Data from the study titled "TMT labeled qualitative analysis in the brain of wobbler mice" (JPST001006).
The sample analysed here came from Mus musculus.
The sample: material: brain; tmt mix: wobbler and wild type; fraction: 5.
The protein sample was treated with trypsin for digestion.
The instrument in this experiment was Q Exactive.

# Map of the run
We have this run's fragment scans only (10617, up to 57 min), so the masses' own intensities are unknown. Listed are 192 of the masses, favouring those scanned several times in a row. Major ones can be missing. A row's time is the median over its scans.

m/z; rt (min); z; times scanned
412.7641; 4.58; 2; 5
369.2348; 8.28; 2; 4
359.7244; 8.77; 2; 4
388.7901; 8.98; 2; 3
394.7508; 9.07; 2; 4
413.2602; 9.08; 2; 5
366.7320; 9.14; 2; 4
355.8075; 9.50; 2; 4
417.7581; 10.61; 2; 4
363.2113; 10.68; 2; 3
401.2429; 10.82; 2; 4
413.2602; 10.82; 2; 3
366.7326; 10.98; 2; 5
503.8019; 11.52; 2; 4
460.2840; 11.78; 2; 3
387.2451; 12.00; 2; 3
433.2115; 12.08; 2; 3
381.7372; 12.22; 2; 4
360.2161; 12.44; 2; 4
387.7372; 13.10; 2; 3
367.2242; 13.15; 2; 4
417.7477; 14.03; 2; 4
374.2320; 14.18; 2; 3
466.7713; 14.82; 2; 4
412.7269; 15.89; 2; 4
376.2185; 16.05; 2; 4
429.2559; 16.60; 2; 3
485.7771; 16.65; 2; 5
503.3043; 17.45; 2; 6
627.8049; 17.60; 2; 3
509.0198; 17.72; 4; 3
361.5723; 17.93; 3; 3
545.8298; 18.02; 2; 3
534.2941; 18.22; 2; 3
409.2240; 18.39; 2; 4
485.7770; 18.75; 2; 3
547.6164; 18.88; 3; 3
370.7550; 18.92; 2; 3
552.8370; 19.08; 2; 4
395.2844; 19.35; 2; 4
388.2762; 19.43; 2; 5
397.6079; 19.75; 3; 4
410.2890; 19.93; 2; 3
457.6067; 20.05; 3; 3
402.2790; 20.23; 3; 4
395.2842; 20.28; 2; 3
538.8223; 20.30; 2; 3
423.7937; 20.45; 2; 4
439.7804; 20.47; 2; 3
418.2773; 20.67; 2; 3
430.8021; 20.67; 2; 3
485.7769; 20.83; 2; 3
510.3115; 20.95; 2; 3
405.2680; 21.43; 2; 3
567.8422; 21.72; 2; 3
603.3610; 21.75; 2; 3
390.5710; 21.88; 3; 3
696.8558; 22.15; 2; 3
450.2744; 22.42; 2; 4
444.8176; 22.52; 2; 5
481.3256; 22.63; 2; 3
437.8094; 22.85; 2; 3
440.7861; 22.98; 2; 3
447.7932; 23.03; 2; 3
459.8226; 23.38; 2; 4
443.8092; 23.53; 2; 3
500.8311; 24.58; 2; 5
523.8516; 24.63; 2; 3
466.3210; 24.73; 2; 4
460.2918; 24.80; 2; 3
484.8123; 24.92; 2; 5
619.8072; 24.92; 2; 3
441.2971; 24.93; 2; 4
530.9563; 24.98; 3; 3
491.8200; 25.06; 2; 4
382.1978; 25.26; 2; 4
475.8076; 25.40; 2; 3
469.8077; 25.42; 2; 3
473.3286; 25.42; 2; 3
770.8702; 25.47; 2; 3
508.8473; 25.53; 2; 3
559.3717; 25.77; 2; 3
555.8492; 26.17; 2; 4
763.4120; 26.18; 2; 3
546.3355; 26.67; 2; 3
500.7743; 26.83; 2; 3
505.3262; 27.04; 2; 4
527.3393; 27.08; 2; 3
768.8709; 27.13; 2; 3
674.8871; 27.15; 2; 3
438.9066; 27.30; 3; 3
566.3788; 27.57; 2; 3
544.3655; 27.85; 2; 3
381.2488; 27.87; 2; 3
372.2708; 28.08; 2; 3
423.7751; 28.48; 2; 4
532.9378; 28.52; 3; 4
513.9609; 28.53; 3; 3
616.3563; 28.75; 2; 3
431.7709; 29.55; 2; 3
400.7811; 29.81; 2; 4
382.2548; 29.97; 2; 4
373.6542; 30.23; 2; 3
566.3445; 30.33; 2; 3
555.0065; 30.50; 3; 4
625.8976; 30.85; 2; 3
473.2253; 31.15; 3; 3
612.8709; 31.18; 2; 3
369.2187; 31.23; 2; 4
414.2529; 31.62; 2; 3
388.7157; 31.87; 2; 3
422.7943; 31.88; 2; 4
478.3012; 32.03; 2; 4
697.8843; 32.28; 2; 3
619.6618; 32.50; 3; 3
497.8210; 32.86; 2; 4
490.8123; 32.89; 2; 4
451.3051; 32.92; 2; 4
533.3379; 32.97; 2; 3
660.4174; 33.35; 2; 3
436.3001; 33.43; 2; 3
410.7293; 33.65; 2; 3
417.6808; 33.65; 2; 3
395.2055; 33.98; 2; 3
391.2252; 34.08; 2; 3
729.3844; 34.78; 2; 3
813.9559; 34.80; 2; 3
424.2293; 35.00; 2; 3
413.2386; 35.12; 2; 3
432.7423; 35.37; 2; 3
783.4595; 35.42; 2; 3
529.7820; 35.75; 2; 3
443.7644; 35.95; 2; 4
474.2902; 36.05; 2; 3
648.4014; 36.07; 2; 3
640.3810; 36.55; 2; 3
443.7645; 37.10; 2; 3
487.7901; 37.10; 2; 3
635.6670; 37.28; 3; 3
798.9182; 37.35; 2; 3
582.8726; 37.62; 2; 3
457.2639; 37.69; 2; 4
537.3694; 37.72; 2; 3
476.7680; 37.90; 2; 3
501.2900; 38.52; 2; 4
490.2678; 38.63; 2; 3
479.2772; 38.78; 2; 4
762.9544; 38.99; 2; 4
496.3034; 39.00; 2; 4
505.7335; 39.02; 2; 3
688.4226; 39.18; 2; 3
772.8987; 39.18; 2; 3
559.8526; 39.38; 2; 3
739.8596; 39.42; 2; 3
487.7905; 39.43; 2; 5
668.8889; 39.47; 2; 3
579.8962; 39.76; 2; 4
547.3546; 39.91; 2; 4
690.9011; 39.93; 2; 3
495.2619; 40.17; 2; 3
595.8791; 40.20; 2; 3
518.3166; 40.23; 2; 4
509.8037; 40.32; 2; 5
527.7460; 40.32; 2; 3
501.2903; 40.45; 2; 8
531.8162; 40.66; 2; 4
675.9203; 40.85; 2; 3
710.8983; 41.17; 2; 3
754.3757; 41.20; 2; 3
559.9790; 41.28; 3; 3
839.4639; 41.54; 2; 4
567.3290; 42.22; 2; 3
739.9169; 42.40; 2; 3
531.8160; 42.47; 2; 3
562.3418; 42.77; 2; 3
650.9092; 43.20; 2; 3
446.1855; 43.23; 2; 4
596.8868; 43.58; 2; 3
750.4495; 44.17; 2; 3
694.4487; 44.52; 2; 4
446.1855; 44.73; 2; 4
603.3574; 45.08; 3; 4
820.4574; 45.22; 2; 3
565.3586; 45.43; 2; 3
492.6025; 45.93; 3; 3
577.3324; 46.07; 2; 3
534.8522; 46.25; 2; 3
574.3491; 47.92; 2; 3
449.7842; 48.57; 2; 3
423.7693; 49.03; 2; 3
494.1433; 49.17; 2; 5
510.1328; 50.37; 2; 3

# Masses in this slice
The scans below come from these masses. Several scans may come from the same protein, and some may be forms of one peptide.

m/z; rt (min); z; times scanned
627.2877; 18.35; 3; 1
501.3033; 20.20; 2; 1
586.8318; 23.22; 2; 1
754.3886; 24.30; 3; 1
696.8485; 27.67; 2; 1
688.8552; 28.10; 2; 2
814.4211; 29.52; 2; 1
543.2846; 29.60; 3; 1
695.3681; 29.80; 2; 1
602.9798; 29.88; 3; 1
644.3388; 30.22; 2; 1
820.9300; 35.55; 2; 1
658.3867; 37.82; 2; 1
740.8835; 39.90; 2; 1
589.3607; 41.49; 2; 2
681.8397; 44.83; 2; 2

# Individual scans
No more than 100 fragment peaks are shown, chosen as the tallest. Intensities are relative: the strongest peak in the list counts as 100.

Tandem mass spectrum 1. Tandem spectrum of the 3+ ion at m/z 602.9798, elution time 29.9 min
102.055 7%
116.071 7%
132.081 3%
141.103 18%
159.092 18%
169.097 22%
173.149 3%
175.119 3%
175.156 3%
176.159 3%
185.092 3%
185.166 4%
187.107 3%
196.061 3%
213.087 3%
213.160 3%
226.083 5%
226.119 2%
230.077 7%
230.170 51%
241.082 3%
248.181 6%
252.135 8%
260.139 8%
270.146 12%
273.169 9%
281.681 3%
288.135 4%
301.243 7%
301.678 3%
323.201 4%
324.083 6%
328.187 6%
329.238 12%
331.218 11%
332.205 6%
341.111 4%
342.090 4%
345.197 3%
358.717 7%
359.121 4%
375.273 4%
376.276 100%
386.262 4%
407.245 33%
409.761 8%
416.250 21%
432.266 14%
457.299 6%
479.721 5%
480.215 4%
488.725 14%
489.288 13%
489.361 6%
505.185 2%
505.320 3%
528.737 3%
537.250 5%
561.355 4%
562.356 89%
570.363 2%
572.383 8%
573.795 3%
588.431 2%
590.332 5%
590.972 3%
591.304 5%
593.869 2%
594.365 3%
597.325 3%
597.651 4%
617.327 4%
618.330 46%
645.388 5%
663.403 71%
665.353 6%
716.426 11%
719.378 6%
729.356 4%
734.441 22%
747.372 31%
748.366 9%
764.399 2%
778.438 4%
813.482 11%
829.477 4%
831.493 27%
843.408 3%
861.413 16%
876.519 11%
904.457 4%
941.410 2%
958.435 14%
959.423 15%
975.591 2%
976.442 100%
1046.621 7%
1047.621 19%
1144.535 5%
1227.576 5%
Ion assignments:
376.276	y(1) +K(tmt)
562.356	y(2) +W
281.681	y(2)²⁺
663.403	y(3) +T
332.205	y(3)²⁺
734.441	y(4) +A
831.493	y(5) +P
416.250	y(5)²⁺
331.218	b(1) +(tmt)-T
432.266	b(2) +T
489.288	b(3) +G
618.330	b(4) +E
747.372	b(5) +E
861.413	b(6) +N
976.442	b(7) +D
1144.535	b(9) +PA
273.169	y(2)-NH3²⁺
645.388	y(3)-H2O
323.201	y(3)-H2O²⁺
716.426	y(4)-H2O
358.717	y(4)-H2O²⁺
813.482	y(5)-H2O
407.245	y(5)-H2O²⁺
729.356	b(5)-H2O
843.408	b(6)-H2O
958.435	b(7)-H2O
959.423	b(7)-NH3
1227.576	b(10)-H2O
590.332	a(4)
719.378	a(5)
141.103	int. PA-CO
169.097	int. PA
185.092	int. DP-CO
213.087	int. DP
230.077	int. ND
252.135	int. PAT-H2O
260.139	int. TW-CO
270.146	int. PAT
288.135	int. TW
341.111	int. END-H2O
359.121	int. END
102.055	imm E
159.092	imm W
230.170	whole tag
Best match: (tmt)-TTGEENDPATWK(tmt) - near certain

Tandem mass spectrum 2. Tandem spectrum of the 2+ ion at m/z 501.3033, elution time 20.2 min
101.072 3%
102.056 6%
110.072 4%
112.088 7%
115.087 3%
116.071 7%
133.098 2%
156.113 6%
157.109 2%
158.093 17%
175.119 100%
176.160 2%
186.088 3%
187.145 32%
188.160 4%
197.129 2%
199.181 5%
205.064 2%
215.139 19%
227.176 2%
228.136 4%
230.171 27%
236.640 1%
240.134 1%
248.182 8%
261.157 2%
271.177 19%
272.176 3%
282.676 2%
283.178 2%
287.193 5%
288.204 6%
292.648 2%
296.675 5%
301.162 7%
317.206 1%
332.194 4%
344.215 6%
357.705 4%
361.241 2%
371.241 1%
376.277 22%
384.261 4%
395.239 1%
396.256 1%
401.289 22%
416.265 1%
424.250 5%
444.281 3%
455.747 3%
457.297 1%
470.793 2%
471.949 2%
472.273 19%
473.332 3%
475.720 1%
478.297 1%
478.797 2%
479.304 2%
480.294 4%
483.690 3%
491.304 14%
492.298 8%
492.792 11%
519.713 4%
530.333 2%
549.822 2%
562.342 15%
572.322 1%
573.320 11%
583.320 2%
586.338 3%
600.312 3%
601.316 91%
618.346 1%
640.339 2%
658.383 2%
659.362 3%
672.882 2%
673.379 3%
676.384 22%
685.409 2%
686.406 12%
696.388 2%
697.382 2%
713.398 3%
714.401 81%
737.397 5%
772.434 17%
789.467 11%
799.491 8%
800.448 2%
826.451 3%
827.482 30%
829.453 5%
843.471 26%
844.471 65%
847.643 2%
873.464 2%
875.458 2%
Ion assignments:
175.119	y(1) +R
288.204	y(2) +I
401.289	y(3) +L
530.333	y(4) +E
287.193	b(1) +(tmt)-G
344.215	b(2) +G
472.273	b(3) +Q
601.316	b(4) +E
714.401	b(5) +L
827.482	b(6) +I
157.109	y(1)-H2O
158.093	y(1)-NH3
271.177	y(2)-NH3
384.261	y(3)-NH3
696.388	b(5)-H2O
444.281	a(3)
573.320	a(4)
686.406	a(5)
799.491	a(6)
492.298	p-H2O²⁺
492.792	p-NH3²⁺
186.088	int. GQ
199.181	int. LI-CO
227.176	int. LI
101.072	imm Q
102.056	imm E
112.088	imm R-NH3
230.171	whole tag
Best match: (tmt)-GGQELIR - near certain

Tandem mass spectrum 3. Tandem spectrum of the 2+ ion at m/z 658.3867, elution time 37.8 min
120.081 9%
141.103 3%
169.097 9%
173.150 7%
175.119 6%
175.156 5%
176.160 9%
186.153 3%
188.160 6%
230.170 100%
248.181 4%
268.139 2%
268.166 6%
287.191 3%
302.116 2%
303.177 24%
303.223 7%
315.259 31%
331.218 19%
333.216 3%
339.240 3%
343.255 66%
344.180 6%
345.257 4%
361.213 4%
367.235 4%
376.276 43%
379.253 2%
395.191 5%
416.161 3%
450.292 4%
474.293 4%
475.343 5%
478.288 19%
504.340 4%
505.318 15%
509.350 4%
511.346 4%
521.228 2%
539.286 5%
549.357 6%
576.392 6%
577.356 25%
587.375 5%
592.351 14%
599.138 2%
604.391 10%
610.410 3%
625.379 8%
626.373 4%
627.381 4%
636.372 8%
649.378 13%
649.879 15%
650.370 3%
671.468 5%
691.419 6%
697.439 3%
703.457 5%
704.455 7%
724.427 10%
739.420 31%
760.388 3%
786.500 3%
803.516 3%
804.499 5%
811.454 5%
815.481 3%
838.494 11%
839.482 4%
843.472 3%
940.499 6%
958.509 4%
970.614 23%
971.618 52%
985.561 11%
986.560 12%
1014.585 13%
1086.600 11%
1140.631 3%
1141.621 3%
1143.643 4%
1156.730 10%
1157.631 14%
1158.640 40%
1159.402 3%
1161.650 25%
Ion assignments:
376.276	y(1) +K(tmt)
505.318	y(2) +E
592.351	y(3) +S
739.420	y(4) +F
838.494	y(5) +V
985.561	y(6) +F
331.218	b(1) +(tmt)-T
478.288	b(2) +F
577.356	b(3) +V
724.427	b(4) +F
811.454	b(5) +S
940.499	b(6) +E
361.213	y(4)-H2O²⁺
303.223	a(1)
450.292	a(2)
549.357	a(3)
649.378	p-H2O²⁺
649.879	p-NH3²⁺
120.081	imm F
230.170	whole tag
986.560	y(6) isotope
Best match: (tmt)-TFVFSEK(tmt) - near certain

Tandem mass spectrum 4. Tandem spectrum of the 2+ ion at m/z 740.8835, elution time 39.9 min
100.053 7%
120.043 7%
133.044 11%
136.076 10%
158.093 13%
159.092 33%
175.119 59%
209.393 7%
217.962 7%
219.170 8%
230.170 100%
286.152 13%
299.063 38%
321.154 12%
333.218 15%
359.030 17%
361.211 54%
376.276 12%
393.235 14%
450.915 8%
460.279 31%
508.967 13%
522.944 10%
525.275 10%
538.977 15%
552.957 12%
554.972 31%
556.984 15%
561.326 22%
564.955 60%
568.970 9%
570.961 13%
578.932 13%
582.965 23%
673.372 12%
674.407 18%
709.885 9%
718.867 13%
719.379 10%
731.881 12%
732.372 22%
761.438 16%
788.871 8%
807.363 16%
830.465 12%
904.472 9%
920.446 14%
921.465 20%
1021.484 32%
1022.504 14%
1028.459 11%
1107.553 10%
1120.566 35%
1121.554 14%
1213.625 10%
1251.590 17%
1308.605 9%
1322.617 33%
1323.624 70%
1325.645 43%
Ion assignments:
175.119	y(1) +R
807.363	y(7)
920.446	y(8) +I
1021.484	y(9) +T
1120.566	y(10) +V
361.211	b(1) +(tmt)-M
460.279	b(2) +V
561.326	b(3) +T
674.407	b(4) +I
761.438	b(5) +S
921.465	b(6) +C(cam)
1107.553	b(7) +W
158.093	y(1)-NH3
286.152	y(3)-NH3
333.218	a(1)
731.881	p-H2O²⁺
732.372	p-NH3²⁺
133.044	imm C(cam)
159.092	imm W
230.170	whole tag
Best match: (tmt)-MVTISC(cam)WAGAR - near certain

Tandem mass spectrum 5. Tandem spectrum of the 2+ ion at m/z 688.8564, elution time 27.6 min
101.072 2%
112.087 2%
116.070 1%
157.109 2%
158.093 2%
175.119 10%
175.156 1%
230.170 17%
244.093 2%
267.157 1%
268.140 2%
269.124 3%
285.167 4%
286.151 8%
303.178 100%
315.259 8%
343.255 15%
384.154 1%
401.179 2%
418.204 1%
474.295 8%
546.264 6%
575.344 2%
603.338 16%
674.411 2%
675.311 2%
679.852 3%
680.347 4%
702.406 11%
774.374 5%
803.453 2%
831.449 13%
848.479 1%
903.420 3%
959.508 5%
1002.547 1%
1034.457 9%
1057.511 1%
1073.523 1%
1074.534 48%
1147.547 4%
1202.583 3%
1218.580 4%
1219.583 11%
Ion assignments:
175.119	y(1) +R
303.178	y(2) +Q
418.204	y(3) +D
546.264	y(4) +Q
675.311	y(5) +E
774.374	y(6) +V
903.420	y(7) +E
1034.457	y(8) +M
343.255	b(1) +(tmt)-L
474.295	b(2) +M
603.338	b(3) +E
702.406	b(4) +V
831.449	b(5) +E
959.508	b(6) +Q
1074.534	b(7) +D
1202.583	b(8) +Q
157.109	y(1)-H2O
158.093	y(1)-NH3
285.167	y(2)-H2O
286.151	y(2)-NH3
401.179	y(3)-NH3
1057.511	b(7)-NH3
315.259	a(1)
575.344	a(3)
674.411	a(4)
803.453	a(5)
679.852	p-H2O²⁺
680.347	p-NH3²⁺
244.093	int. QD
101.072	imm Q
112.087	imm R-NH3
230.170	whole tag
Best match: (tmt)-LMEVEQDQR - near certain

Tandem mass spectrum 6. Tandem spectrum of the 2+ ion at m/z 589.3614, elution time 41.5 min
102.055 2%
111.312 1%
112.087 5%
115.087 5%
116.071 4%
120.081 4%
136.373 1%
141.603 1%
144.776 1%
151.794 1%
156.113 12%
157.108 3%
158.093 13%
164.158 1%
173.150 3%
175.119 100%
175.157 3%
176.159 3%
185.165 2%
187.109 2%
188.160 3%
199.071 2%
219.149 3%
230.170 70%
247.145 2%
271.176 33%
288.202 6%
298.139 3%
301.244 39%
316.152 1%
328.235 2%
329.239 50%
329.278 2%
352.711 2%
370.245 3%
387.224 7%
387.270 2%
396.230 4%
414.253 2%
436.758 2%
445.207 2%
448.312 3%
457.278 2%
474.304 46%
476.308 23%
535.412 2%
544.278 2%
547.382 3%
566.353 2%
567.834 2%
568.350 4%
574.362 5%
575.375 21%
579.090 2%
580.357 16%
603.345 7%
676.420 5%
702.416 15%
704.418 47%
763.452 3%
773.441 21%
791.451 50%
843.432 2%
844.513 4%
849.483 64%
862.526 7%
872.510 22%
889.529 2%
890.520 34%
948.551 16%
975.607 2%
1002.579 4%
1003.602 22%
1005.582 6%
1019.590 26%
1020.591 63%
Ion assignments:
175.119	y(1) +R
288.202	y(2) +L
387.270	y(3) +V
474.304	y(4) +S
603.345	y(5) +E
702.416	y(6) +V
849.483	y(7) +F
329.239	b(1) +(tmt)-V
476.308	b(2) +F
575.375	b(3) +V
704.418	b(4) +E
791.451	b(5) +S
890.520	b(6) +V
1003.602	b(7) +L
157.108	y(1)-H2O
158.093	y(1)-NH3
271.176	y(2)-NH3
370.245	y(3)-NH3
457.278	y(4)-NH3
773.441	b(5)-H2O
872.510	b(6)-H2O
301.244	a(1)
448.312	a(2)
547.382	a(3)
676.420	a(4)
763.452	a(5)
862.526	a(6)
975.607	a(7)
580.357	p-H2O²⁺
187.109	int. SV
219.149	int. FV-CO
247.145	int. FV
298.139	int. VES-H2O
316.152	int. VES
102.055	imm E
112.087	imm R-NH3
120.081	imm F
230.170	whole tag
Best match: (tmt)-VFVESVLR - near certain

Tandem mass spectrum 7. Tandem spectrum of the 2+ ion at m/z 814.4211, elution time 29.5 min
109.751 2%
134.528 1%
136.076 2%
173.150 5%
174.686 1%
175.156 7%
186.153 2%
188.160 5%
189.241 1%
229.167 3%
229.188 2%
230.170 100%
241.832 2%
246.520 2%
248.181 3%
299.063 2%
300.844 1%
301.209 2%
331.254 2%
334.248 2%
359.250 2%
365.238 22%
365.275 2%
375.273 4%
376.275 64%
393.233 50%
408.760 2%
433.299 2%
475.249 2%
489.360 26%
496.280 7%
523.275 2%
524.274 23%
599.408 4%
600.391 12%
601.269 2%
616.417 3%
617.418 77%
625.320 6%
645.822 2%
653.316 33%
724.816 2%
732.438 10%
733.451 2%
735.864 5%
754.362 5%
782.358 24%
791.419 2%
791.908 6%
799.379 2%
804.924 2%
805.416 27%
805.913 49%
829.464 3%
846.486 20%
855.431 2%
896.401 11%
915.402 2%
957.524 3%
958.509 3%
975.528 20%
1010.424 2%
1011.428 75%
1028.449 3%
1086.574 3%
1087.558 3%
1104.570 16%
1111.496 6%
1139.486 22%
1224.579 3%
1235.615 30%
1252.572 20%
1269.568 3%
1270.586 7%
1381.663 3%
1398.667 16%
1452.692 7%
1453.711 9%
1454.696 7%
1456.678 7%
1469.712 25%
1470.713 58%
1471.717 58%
Ion assignments:
376.275	y(1) +K(tmt)
489.360	y(2) +L
617.418	y(3) +Q
732.438	y(4) +D
846.486	y(5) +N
975.528	y(6) +E
1104.570	y(7) +E
1235.615	y(8) +M
393.233	b(1) +(tmt)-Y
524.274	b(2) +M
653.316	b(3) +E
782.358	b(4) +E
896.401	b(5) +N
1011.428	b(6) +D
1139.486	b(7) +Q
1252.572	b(8) +L
359.250	y(1)-NH3
599.408	y(3)-H2O
600.391	y(3)-NH3
829.464	y(5)-NH3
957.524	y(6)-H2O
958.509	y(6)-NH3
365.238	a(1)
496.280	a(2)
625.320	a(3)
754.362	a(4)
1111.496	a(7)
1224.579	a(8)
805.416	p-H2O²⁺
805.913	p-NH3²⁺
136.076	imm Y
230.170	whole tag
Best match: (tmt)-YMEENDQLK(tmt) - near certain

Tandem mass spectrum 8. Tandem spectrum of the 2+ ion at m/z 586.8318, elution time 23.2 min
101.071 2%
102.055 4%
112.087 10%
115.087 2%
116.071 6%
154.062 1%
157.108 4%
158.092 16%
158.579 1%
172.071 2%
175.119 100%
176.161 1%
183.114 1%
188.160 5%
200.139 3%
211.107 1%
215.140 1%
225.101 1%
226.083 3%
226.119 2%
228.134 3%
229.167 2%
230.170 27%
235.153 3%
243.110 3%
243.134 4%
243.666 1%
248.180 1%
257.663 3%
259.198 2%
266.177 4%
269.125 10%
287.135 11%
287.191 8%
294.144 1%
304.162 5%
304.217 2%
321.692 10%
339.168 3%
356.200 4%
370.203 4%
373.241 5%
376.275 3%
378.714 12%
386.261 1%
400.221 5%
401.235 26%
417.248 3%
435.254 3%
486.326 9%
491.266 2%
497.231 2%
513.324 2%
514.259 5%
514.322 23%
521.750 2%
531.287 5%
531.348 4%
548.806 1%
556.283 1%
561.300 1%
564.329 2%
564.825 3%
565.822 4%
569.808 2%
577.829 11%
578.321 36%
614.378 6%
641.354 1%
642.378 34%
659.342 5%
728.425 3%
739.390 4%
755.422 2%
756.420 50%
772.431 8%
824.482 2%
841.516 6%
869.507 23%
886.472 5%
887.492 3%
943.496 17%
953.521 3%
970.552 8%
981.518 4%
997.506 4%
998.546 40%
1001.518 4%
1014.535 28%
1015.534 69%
Ion assignments:
175.119	y(1) +R
304.162	y(2) +E
417.248	y(3) +L
531.287	y(4) +N
659.342	y(5) +Q
772.431	y(6) +L
886.472	y(7) +N
287.191	b(1) +(tmt)-G
401.235	b(2) +N
514.322	b(3) +L
642.378	b(4) +Q
756.420	b(5) +N
869.507	b(6) +L
998.546	b(7) +E
157.108	y(1)-H2O
158.092	y(1)-NH3
287.135	y(2)-NH3
400.221	y(3)-NH3
514.259	y(4)-NH3
739.390	b(5)-NH3
981.518	b(7)-NH3
259.198	a(1)
373.241	a(2)
486.326	a(3)
614.378	a(4)
728.425	a(5)
970.552	a(7)
577.829	p-H2O²⁺
578.321	p-NH3²⁺
200.139	int. NL-CO
215.140	int. LE-CO
228.134	int. NL
243.110	int. QN
243.134	int. LE
101.071	imm Q
102.055	imm E
112.087	imm R-NH3
230.170	whole tag
Best match: (tmt)-GNLQNLER - near certain

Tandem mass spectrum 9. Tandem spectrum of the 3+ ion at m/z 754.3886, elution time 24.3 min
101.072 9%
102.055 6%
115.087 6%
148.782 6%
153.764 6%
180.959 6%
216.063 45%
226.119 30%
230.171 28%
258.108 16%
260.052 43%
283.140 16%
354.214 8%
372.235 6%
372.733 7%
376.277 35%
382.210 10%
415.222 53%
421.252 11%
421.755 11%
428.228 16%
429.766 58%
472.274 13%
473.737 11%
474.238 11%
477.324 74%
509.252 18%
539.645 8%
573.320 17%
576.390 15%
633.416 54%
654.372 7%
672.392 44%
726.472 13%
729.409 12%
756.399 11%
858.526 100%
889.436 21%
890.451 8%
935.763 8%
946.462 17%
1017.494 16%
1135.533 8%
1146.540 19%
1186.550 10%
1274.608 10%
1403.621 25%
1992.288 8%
Ion assignments:
376.277	y(1) +K(tmt)
477.324	y(2) +T
576.390	y(3) +V
633.416	y(4) +G
858.526	y(6) +PQ
429.766	y(6)²⁺
472.274	b(2) +(tmt)-QN
573.320	b(3) +T
672.392	b(4) +V
729.409	b(5) +G
889.436	b(6) +C(cam)
946.462	b(7) +G
1017.494	b(8) +A
1146.540	b(9) +E
1274.608	b(11) +GA
1403.621	b(12) +E
372.235	y(5)-H2O²⁺
372.733	y(5)-NH3²⁺
421.252	y(6)-NH3²⁺
654.372	b(4)-H2O
1186.550	b(10)-NH3
226.119	int. PQ
258.108	int. GAE
283.140	int. PQG
382.210	int. PQGV
101.072	imm Q
102.055	imm E
230.171	whole tag
421.755	y(6)-NH3²⁺ isotope
Best match: (tmt)-QNTVGC(cam)GAEGAEPQGVTK(tmt) - near certain

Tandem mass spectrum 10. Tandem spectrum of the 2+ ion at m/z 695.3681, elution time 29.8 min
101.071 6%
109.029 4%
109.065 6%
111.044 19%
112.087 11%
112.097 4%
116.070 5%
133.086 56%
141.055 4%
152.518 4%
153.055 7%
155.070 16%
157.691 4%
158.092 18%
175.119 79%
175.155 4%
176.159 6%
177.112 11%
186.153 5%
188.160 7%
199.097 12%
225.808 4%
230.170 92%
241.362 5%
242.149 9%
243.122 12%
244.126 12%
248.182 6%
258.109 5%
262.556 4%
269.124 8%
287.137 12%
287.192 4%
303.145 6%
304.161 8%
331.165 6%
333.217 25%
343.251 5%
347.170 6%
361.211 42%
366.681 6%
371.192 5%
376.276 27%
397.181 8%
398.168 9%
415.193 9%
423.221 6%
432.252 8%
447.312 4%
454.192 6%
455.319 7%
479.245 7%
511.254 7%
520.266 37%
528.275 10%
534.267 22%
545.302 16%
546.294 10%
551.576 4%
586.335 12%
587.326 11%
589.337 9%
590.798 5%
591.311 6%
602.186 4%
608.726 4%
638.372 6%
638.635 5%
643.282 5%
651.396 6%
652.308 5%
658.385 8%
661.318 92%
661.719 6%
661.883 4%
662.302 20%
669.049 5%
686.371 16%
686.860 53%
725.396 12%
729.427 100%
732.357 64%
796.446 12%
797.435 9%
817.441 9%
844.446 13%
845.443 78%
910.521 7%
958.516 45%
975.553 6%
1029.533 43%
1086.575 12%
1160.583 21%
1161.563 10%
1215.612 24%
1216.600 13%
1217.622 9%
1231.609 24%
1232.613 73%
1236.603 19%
Ion assignments:
175.119	y(1) +R
304.161	y(2) +E
545.302	y(4) +LQ
658.385	y(5) +I
729.427	y(6) +A
844.446	y(7) +D
1029.533	y(9) +AN
361.211	b(1) +(tmt)-M
432.252	b(2) +A
546.294	b(3) +N
661.318	b(4) +D
732.357	b(5) +A
845.443	b(6) +I
958.516	b(7) +L
1086.575	b(8) +Q
1215.612	b(9) +E
158.092	y(1)-NH3
287.137	y(2)-NH3
415.193	y(3)-NH3
528.275	b(3)-H2O
333.217	a(1)
817.441	a(6)
686.371	p-H2O²⁺
686.860	p-NH3²⁺
242.149	int. LQ
258.109	int. QE
371.192	int. LQE
101.071	imm Q
112.087	imm R-NH3
230.170	whole tag
Best match: (tmt)-MANDAILQER - near certain

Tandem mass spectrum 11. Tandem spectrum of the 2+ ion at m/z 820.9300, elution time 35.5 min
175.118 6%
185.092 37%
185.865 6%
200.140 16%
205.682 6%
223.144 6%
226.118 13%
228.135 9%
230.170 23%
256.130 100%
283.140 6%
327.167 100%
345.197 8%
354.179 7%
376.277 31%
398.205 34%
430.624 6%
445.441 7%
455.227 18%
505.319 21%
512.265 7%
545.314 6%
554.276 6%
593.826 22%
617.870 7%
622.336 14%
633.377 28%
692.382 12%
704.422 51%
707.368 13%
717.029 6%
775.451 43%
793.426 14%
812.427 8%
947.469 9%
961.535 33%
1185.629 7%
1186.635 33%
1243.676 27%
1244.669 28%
Ion assignments:
376.277	y(1) +K(tmt)
505.319	y(2) +E
633.377	y(3) +Q
704.422	y(4) +A
775.451	y(5) +A
961.535	y(6) +W
1186.635	y(9) +PGA
593.826	y(9)²⁺
1243.676	y(10) +G
622.336	y(10)²⁺
185.092	b(2) +(ac)-AA
256.130	b(3) +A
327.167	b(4) +A
398.205	b(5) +A
455.227	b(6) +G
228.135	a(3)
812.427	p-NH3²⁺
226.118	int. AGP
283.140	int. AGPG
554.276	int. PGAWAA
230.170	whole tag
1244.669	y(10) isotope
Best match: (ac)-AAAAAGPGAWAAQEK(tmt) - near certain

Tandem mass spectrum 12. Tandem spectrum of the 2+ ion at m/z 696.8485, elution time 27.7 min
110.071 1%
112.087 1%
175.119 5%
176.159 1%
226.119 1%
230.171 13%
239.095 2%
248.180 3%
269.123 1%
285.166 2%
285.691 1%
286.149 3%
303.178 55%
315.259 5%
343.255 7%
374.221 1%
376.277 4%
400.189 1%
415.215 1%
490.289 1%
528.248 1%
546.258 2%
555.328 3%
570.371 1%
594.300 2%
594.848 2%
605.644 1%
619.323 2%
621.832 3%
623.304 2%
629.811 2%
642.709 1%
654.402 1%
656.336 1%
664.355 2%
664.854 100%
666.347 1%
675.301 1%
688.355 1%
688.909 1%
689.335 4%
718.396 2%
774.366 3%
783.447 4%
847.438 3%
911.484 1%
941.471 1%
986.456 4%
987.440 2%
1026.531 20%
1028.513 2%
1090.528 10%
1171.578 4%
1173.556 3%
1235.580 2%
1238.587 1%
Against scan 5, this peptide measures about 15.98 Da heavier. Shared peaks include scan 5's b(1), y(1), y(2), y(4), y(5) and y(6). Shifted by that mass: that scan's b(2) to 490.289, b(3) to 619.323, b(4) to 718.396, b(5) to 847.438, b(7) to 1090.528.
Ion assignments:
175.119	y(1) +R
303.178	y(2) +Q
546.258	y(4) +QD
675.301	y(5) +E
774.366	y(6) +V
343.255	b(1) +(tmt)-L
490.289	b(2) +M(ox)
619.323	b(3) +E
718.396	b(4) +V
847.438	b(5) +E
1090.528	b(7) +QD
285.166	y(2)-H2O
286.149	y(2)-NH3
400.189	y(3)-H2O
528.248	y(4)-H2O
555.328	b(3)-CH4SO
654.402	b(4)-CH4SO
315.259	a(1)
664.854	p-CH4SO²⁺
112.087	imm R-NH3
230.171	whole tag
Best match: (tmt)-LM(ox)EVEQDQR - near certain

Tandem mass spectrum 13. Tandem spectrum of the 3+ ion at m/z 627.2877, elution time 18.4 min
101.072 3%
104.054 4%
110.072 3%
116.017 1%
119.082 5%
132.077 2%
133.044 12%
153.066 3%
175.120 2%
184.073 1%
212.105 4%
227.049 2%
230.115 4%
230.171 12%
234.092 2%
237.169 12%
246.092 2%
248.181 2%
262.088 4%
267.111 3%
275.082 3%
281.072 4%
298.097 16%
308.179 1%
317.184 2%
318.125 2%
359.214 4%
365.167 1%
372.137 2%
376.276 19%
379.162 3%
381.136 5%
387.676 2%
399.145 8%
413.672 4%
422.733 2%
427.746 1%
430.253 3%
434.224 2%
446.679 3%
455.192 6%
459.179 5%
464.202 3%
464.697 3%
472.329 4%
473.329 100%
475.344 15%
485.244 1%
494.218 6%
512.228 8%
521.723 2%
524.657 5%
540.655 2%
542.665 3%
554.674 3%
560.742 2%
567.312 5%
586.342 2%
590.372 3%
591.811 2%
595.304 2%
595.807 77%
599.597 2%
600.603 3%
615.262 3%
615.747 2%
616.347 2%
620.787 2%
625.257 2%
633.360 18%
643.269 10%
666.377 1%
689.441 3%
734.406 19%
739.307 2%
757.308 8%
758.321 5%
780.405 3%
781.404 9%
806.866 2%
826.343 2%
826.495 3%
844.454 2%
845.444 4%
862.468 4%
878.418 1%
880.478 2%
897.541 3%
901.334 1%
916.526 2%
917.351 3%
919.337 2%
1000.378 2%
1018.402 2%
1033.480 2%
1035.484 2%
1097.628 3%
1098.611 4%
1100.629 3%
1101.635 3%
Ion assignments: none made
Best match: no peptide assigned

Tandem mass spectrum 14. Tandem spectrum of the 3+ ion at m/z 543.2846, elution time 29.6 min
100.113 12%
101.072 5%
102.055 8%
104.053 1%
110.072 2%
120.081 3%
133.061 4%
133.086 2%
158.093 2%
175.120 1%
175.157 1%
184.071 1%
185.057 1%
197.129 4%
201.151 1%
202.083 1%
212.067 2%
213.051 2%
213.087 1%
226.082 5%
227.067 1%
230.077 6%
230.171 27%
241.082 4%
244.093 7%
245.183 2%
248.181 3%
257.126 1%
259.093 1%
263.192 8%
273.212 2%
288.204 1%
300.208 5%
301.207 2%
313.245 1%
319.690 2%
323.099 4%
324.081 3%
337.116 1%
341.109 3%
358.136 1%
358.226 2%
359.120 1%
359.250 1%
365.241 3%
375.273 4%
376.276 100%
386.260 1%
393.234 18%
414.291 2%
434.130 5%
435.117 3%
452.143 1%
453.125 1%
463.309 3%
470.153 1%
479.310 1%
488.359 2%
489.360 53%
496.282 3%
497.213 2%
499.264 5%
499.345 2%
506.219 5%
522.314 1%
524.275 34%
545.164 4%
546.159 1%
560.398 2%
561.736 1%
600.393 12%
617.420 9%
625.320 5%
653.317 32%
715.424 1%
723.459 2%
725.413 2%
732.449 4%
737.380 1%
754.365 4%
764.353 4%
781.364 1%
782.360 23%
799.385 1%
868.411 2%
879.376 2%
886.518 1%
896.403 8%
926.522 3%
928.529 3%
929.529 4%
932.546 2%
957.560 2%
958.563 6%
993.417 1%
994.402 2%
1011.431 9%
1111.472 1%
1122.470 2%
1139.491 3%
Same neutral mass as scan 7, in a different charge state and at about the same time. Recurring here: that scan's b(4), b(5), b(6), b(7), y(1), y(2), y(3) and y(4).
Ion assignments:
376.276	y(1) +K(tmt)
489.360	y(2) +L
245.183	y(2)²⁺
617.420	y(3) +Q
732.449	y(4) +D
393.234	b(1) +(tmt)-Y
524.275	b(2) +M
653.317	b(3) +E
782.360	b(4) +E
896.403	b(5) +N
1011.431	b(6) +D
1139.491	b(7) +Q
359.250	y(1)-NH3
600.393	y(3)-NH3
715.424	y(4)-NH3
764.353	b(4)-H2O
879.376	b(5)-NH3
993.417	b(6)-H2O
994.402	b(6)-NH3
1122.470	b(7)-NH3
365.241	a(1)
496.282	a(2)
625.320	a(3)
754.365	a(4)
868.411	a(5)
202.083	int. ND-CO
226.082	int. EN-H2O
230.077	int. ND
241.082	int. EE-H2O
244.093	int. EN
259.093	int. EE
341.109	int. END-H2O
358.136	int. NDQ
359.120	int. END
101.072	imm Q
102.055	imm E
104.053	imm M
230.171	whole tag
Best match: (tmt)-YMEENDQLK(tmt) - near certain

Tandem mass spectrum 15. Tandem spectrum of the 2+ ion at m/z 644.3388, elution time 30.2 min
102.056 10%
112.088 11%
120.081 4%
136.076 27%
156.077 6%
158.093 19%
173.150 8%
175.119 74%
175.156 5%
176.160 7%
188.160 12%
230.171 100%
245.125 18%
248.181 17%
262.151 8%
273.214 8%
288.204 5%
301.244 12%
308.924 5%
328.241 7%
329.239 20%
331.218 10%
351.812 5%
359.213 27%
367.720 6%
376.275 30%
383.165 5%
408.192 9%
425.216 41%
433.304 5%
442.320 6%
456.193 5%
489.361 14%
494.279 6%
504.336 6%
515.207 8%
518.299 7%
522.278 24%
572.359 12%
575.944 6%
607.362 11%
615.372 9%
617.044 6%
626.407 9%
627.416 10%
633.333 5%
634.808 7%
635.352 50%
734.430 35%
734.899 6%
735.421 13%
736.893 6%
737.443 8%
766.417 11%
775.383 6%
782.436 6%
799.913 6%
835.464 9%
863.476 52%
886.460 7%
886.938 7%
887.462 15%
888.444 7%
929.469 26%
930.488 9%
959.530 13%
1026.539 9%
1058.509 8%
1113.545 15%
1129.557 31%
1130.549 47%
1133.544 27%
Ion assignments:
175.119	y(1) +R
262.151	y(2) +S
425.216	y(3) +Y
766.417	y(6) +IVE
929.469	y(7) +Y
359.213	b(1) +(tmt)-E
522.278	b(2) +Y
734.430	b(4) +IV
863.476	b(5) +E
1026.539	b(6) +Y
158.093	y(1)-NH3
245.125	y(2)-NH3
408.192	y(3)-NH3
331.218	a(1)
494.279	a(2)
607.362	a(3)
102.056	imm E
112.088	imm R-NH3
136.076	imm Y
230.171	whole tag
Best match: (tmt)-EYIVEYSR - near certain

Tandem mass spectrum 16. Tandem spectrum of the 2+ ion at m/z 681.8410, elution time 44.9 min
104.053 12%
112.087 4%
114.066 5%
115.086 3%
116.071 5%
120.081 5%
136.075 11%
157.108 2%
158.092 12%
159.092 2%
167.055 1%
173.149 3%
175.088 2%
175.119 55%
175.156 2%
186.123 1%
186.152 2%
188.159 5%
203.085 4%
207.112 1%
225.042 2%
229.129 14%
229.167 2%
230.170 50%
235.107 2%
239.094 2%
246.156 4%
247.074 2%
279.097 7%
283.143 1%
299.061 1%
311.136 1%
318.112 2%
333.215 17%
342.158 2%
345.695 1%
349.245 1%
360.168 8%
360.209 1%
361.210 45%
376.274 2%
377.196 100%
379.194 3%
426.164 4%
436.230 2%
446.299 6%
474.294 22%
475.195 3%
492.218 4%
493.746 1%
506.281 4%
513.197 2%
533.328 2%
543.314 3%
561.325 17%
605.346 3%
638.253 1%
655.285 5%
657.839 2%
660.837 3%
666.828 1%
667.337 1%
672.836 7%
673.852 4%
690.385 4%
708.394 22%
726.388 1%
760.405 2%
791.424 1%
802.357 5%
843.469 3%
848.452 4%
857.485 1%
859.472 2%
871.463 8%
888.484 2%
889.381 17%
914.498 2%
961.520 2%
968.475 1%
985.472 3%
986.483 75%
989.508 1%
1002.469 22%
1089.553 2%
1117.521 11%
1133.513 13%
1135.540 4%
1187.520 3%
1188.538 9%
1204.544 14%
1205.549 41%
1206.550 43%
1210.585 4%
Ion assignments:
175.119	y(1) +R
246.156	y(2) +A
377.196	y(3) +M
492.218	y(4) +D
655.285	y(5) +Y
802.357	y(6) +F
889.381	y(7) +S
1002.469	y(8) +I
361.210	b(1) +(tmt)-M
474.294	b(2) +I
561.325	b(3) +S
708.394	b(4) +F
871.463	b(5) +Y
986.483	b(6) +D
1117.521	b(7) +M
157.108	y(1)-H2O
158.092	y(1)-NH3
229.129	y(2)-NH3
360.168	y(3)-NH3
475.195	y(4)-NH3
638.253	y(5)-NH3
543.314	b(3)-H2O
690.385	b(4)-H2O
968.475	b(6)-H2O
333.215	a(1)
446.299	a(2)
533.328	a(3)
672.836	p-H2O²⁺
175.088	int. MA-CO
203.085	int. MA
207.112	int. SF-CO
235.107	int. SF
247.074	int. DM
279.097	int. YD
283.143	int. FY-CO
311.136	int. FY
318.112	int. DMA
426.164	int. FYD
513.197	int. SFYD
104.053	imm M
112.087	imm R-NH3
120.081	imm F
136.075	imm Y
230.170	whole tag
Best match: (tmt)-MISFYDMAR - near certain

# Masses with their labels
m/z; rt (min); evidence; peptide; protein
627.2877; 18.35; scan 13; unassigned; -
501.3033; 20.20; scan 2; (tmt)-GGQELIR; Icam5
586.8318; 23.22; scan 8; (tmt)-GNLQNLER; Atp6v1c1
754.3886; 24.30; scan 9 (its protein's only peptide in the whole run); (tmt)-QNTVGC(cam)GAEGAEPQGVTK(tmt); Fn3k (rests on one peptide)
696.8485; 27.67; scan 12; (tmt)-LM(ox)EVEQDQR; Camkv
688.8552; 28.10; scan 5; (tmt)-LMEVEQDQR; Camkv
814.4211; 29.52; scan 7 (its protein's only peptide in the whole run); (tmt)-YMEENDQLK(tmt); Bcap31 (rests on one peptide)
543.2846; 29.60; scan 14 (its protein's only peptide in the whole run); (tmt)-YMEENDQLK(tmt); Bcap31 (rests on one peptide)
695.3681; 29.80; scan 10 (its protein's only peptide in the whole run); (tmt)-MANDAILQER; Ncoa5 (rests on one peptide)
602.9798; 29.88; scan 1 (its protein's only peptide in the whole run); (tmt)-TTGEENDPATWK(tmt); Dnm1l (rests on one peptide)
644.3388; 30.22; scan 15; (tmt)-EYIVEYSR; Sorl1
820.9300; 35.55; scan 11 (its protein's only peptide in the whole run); (ac)-AAAAAGPGAWAAQEK(tmt); Ccz1 (rests on one peptide)
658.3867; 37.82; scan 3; (tmt)-TFVFSEK(tmt); Sorl1
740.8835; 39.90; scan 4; (tmt)-MVTISC(cam)WAGAR; Icam5
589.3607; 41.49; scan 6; (tmt)-VFVESVLR; Atp6v1c1 (or a close relative)
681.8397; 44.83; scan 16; (tmt)-MISFYDMAR; Atp6v1a

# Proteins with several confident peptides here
- Scans 2 and 4: 2 peptides of Intercellular adhesion molecule 5 (Icam5, Q60625). These scans cover residues 160-166 and 339-349 of its 917 residues.
- Scans 3 and 15: 2 peptides of Sortilin-related receptor (Sorl1, O88307). These scans cover residues 573-579 and 1685-1692 of its 2215 residues.
- Scans 6 and 8: 2 peptides of V-type proton ATPase subunit C 1 (Atp6v1c1, Q9Z1G3). These scans cover residues 148-155 and 302-309 of its 382 residues. 1 of the peptides could also come from a close relative.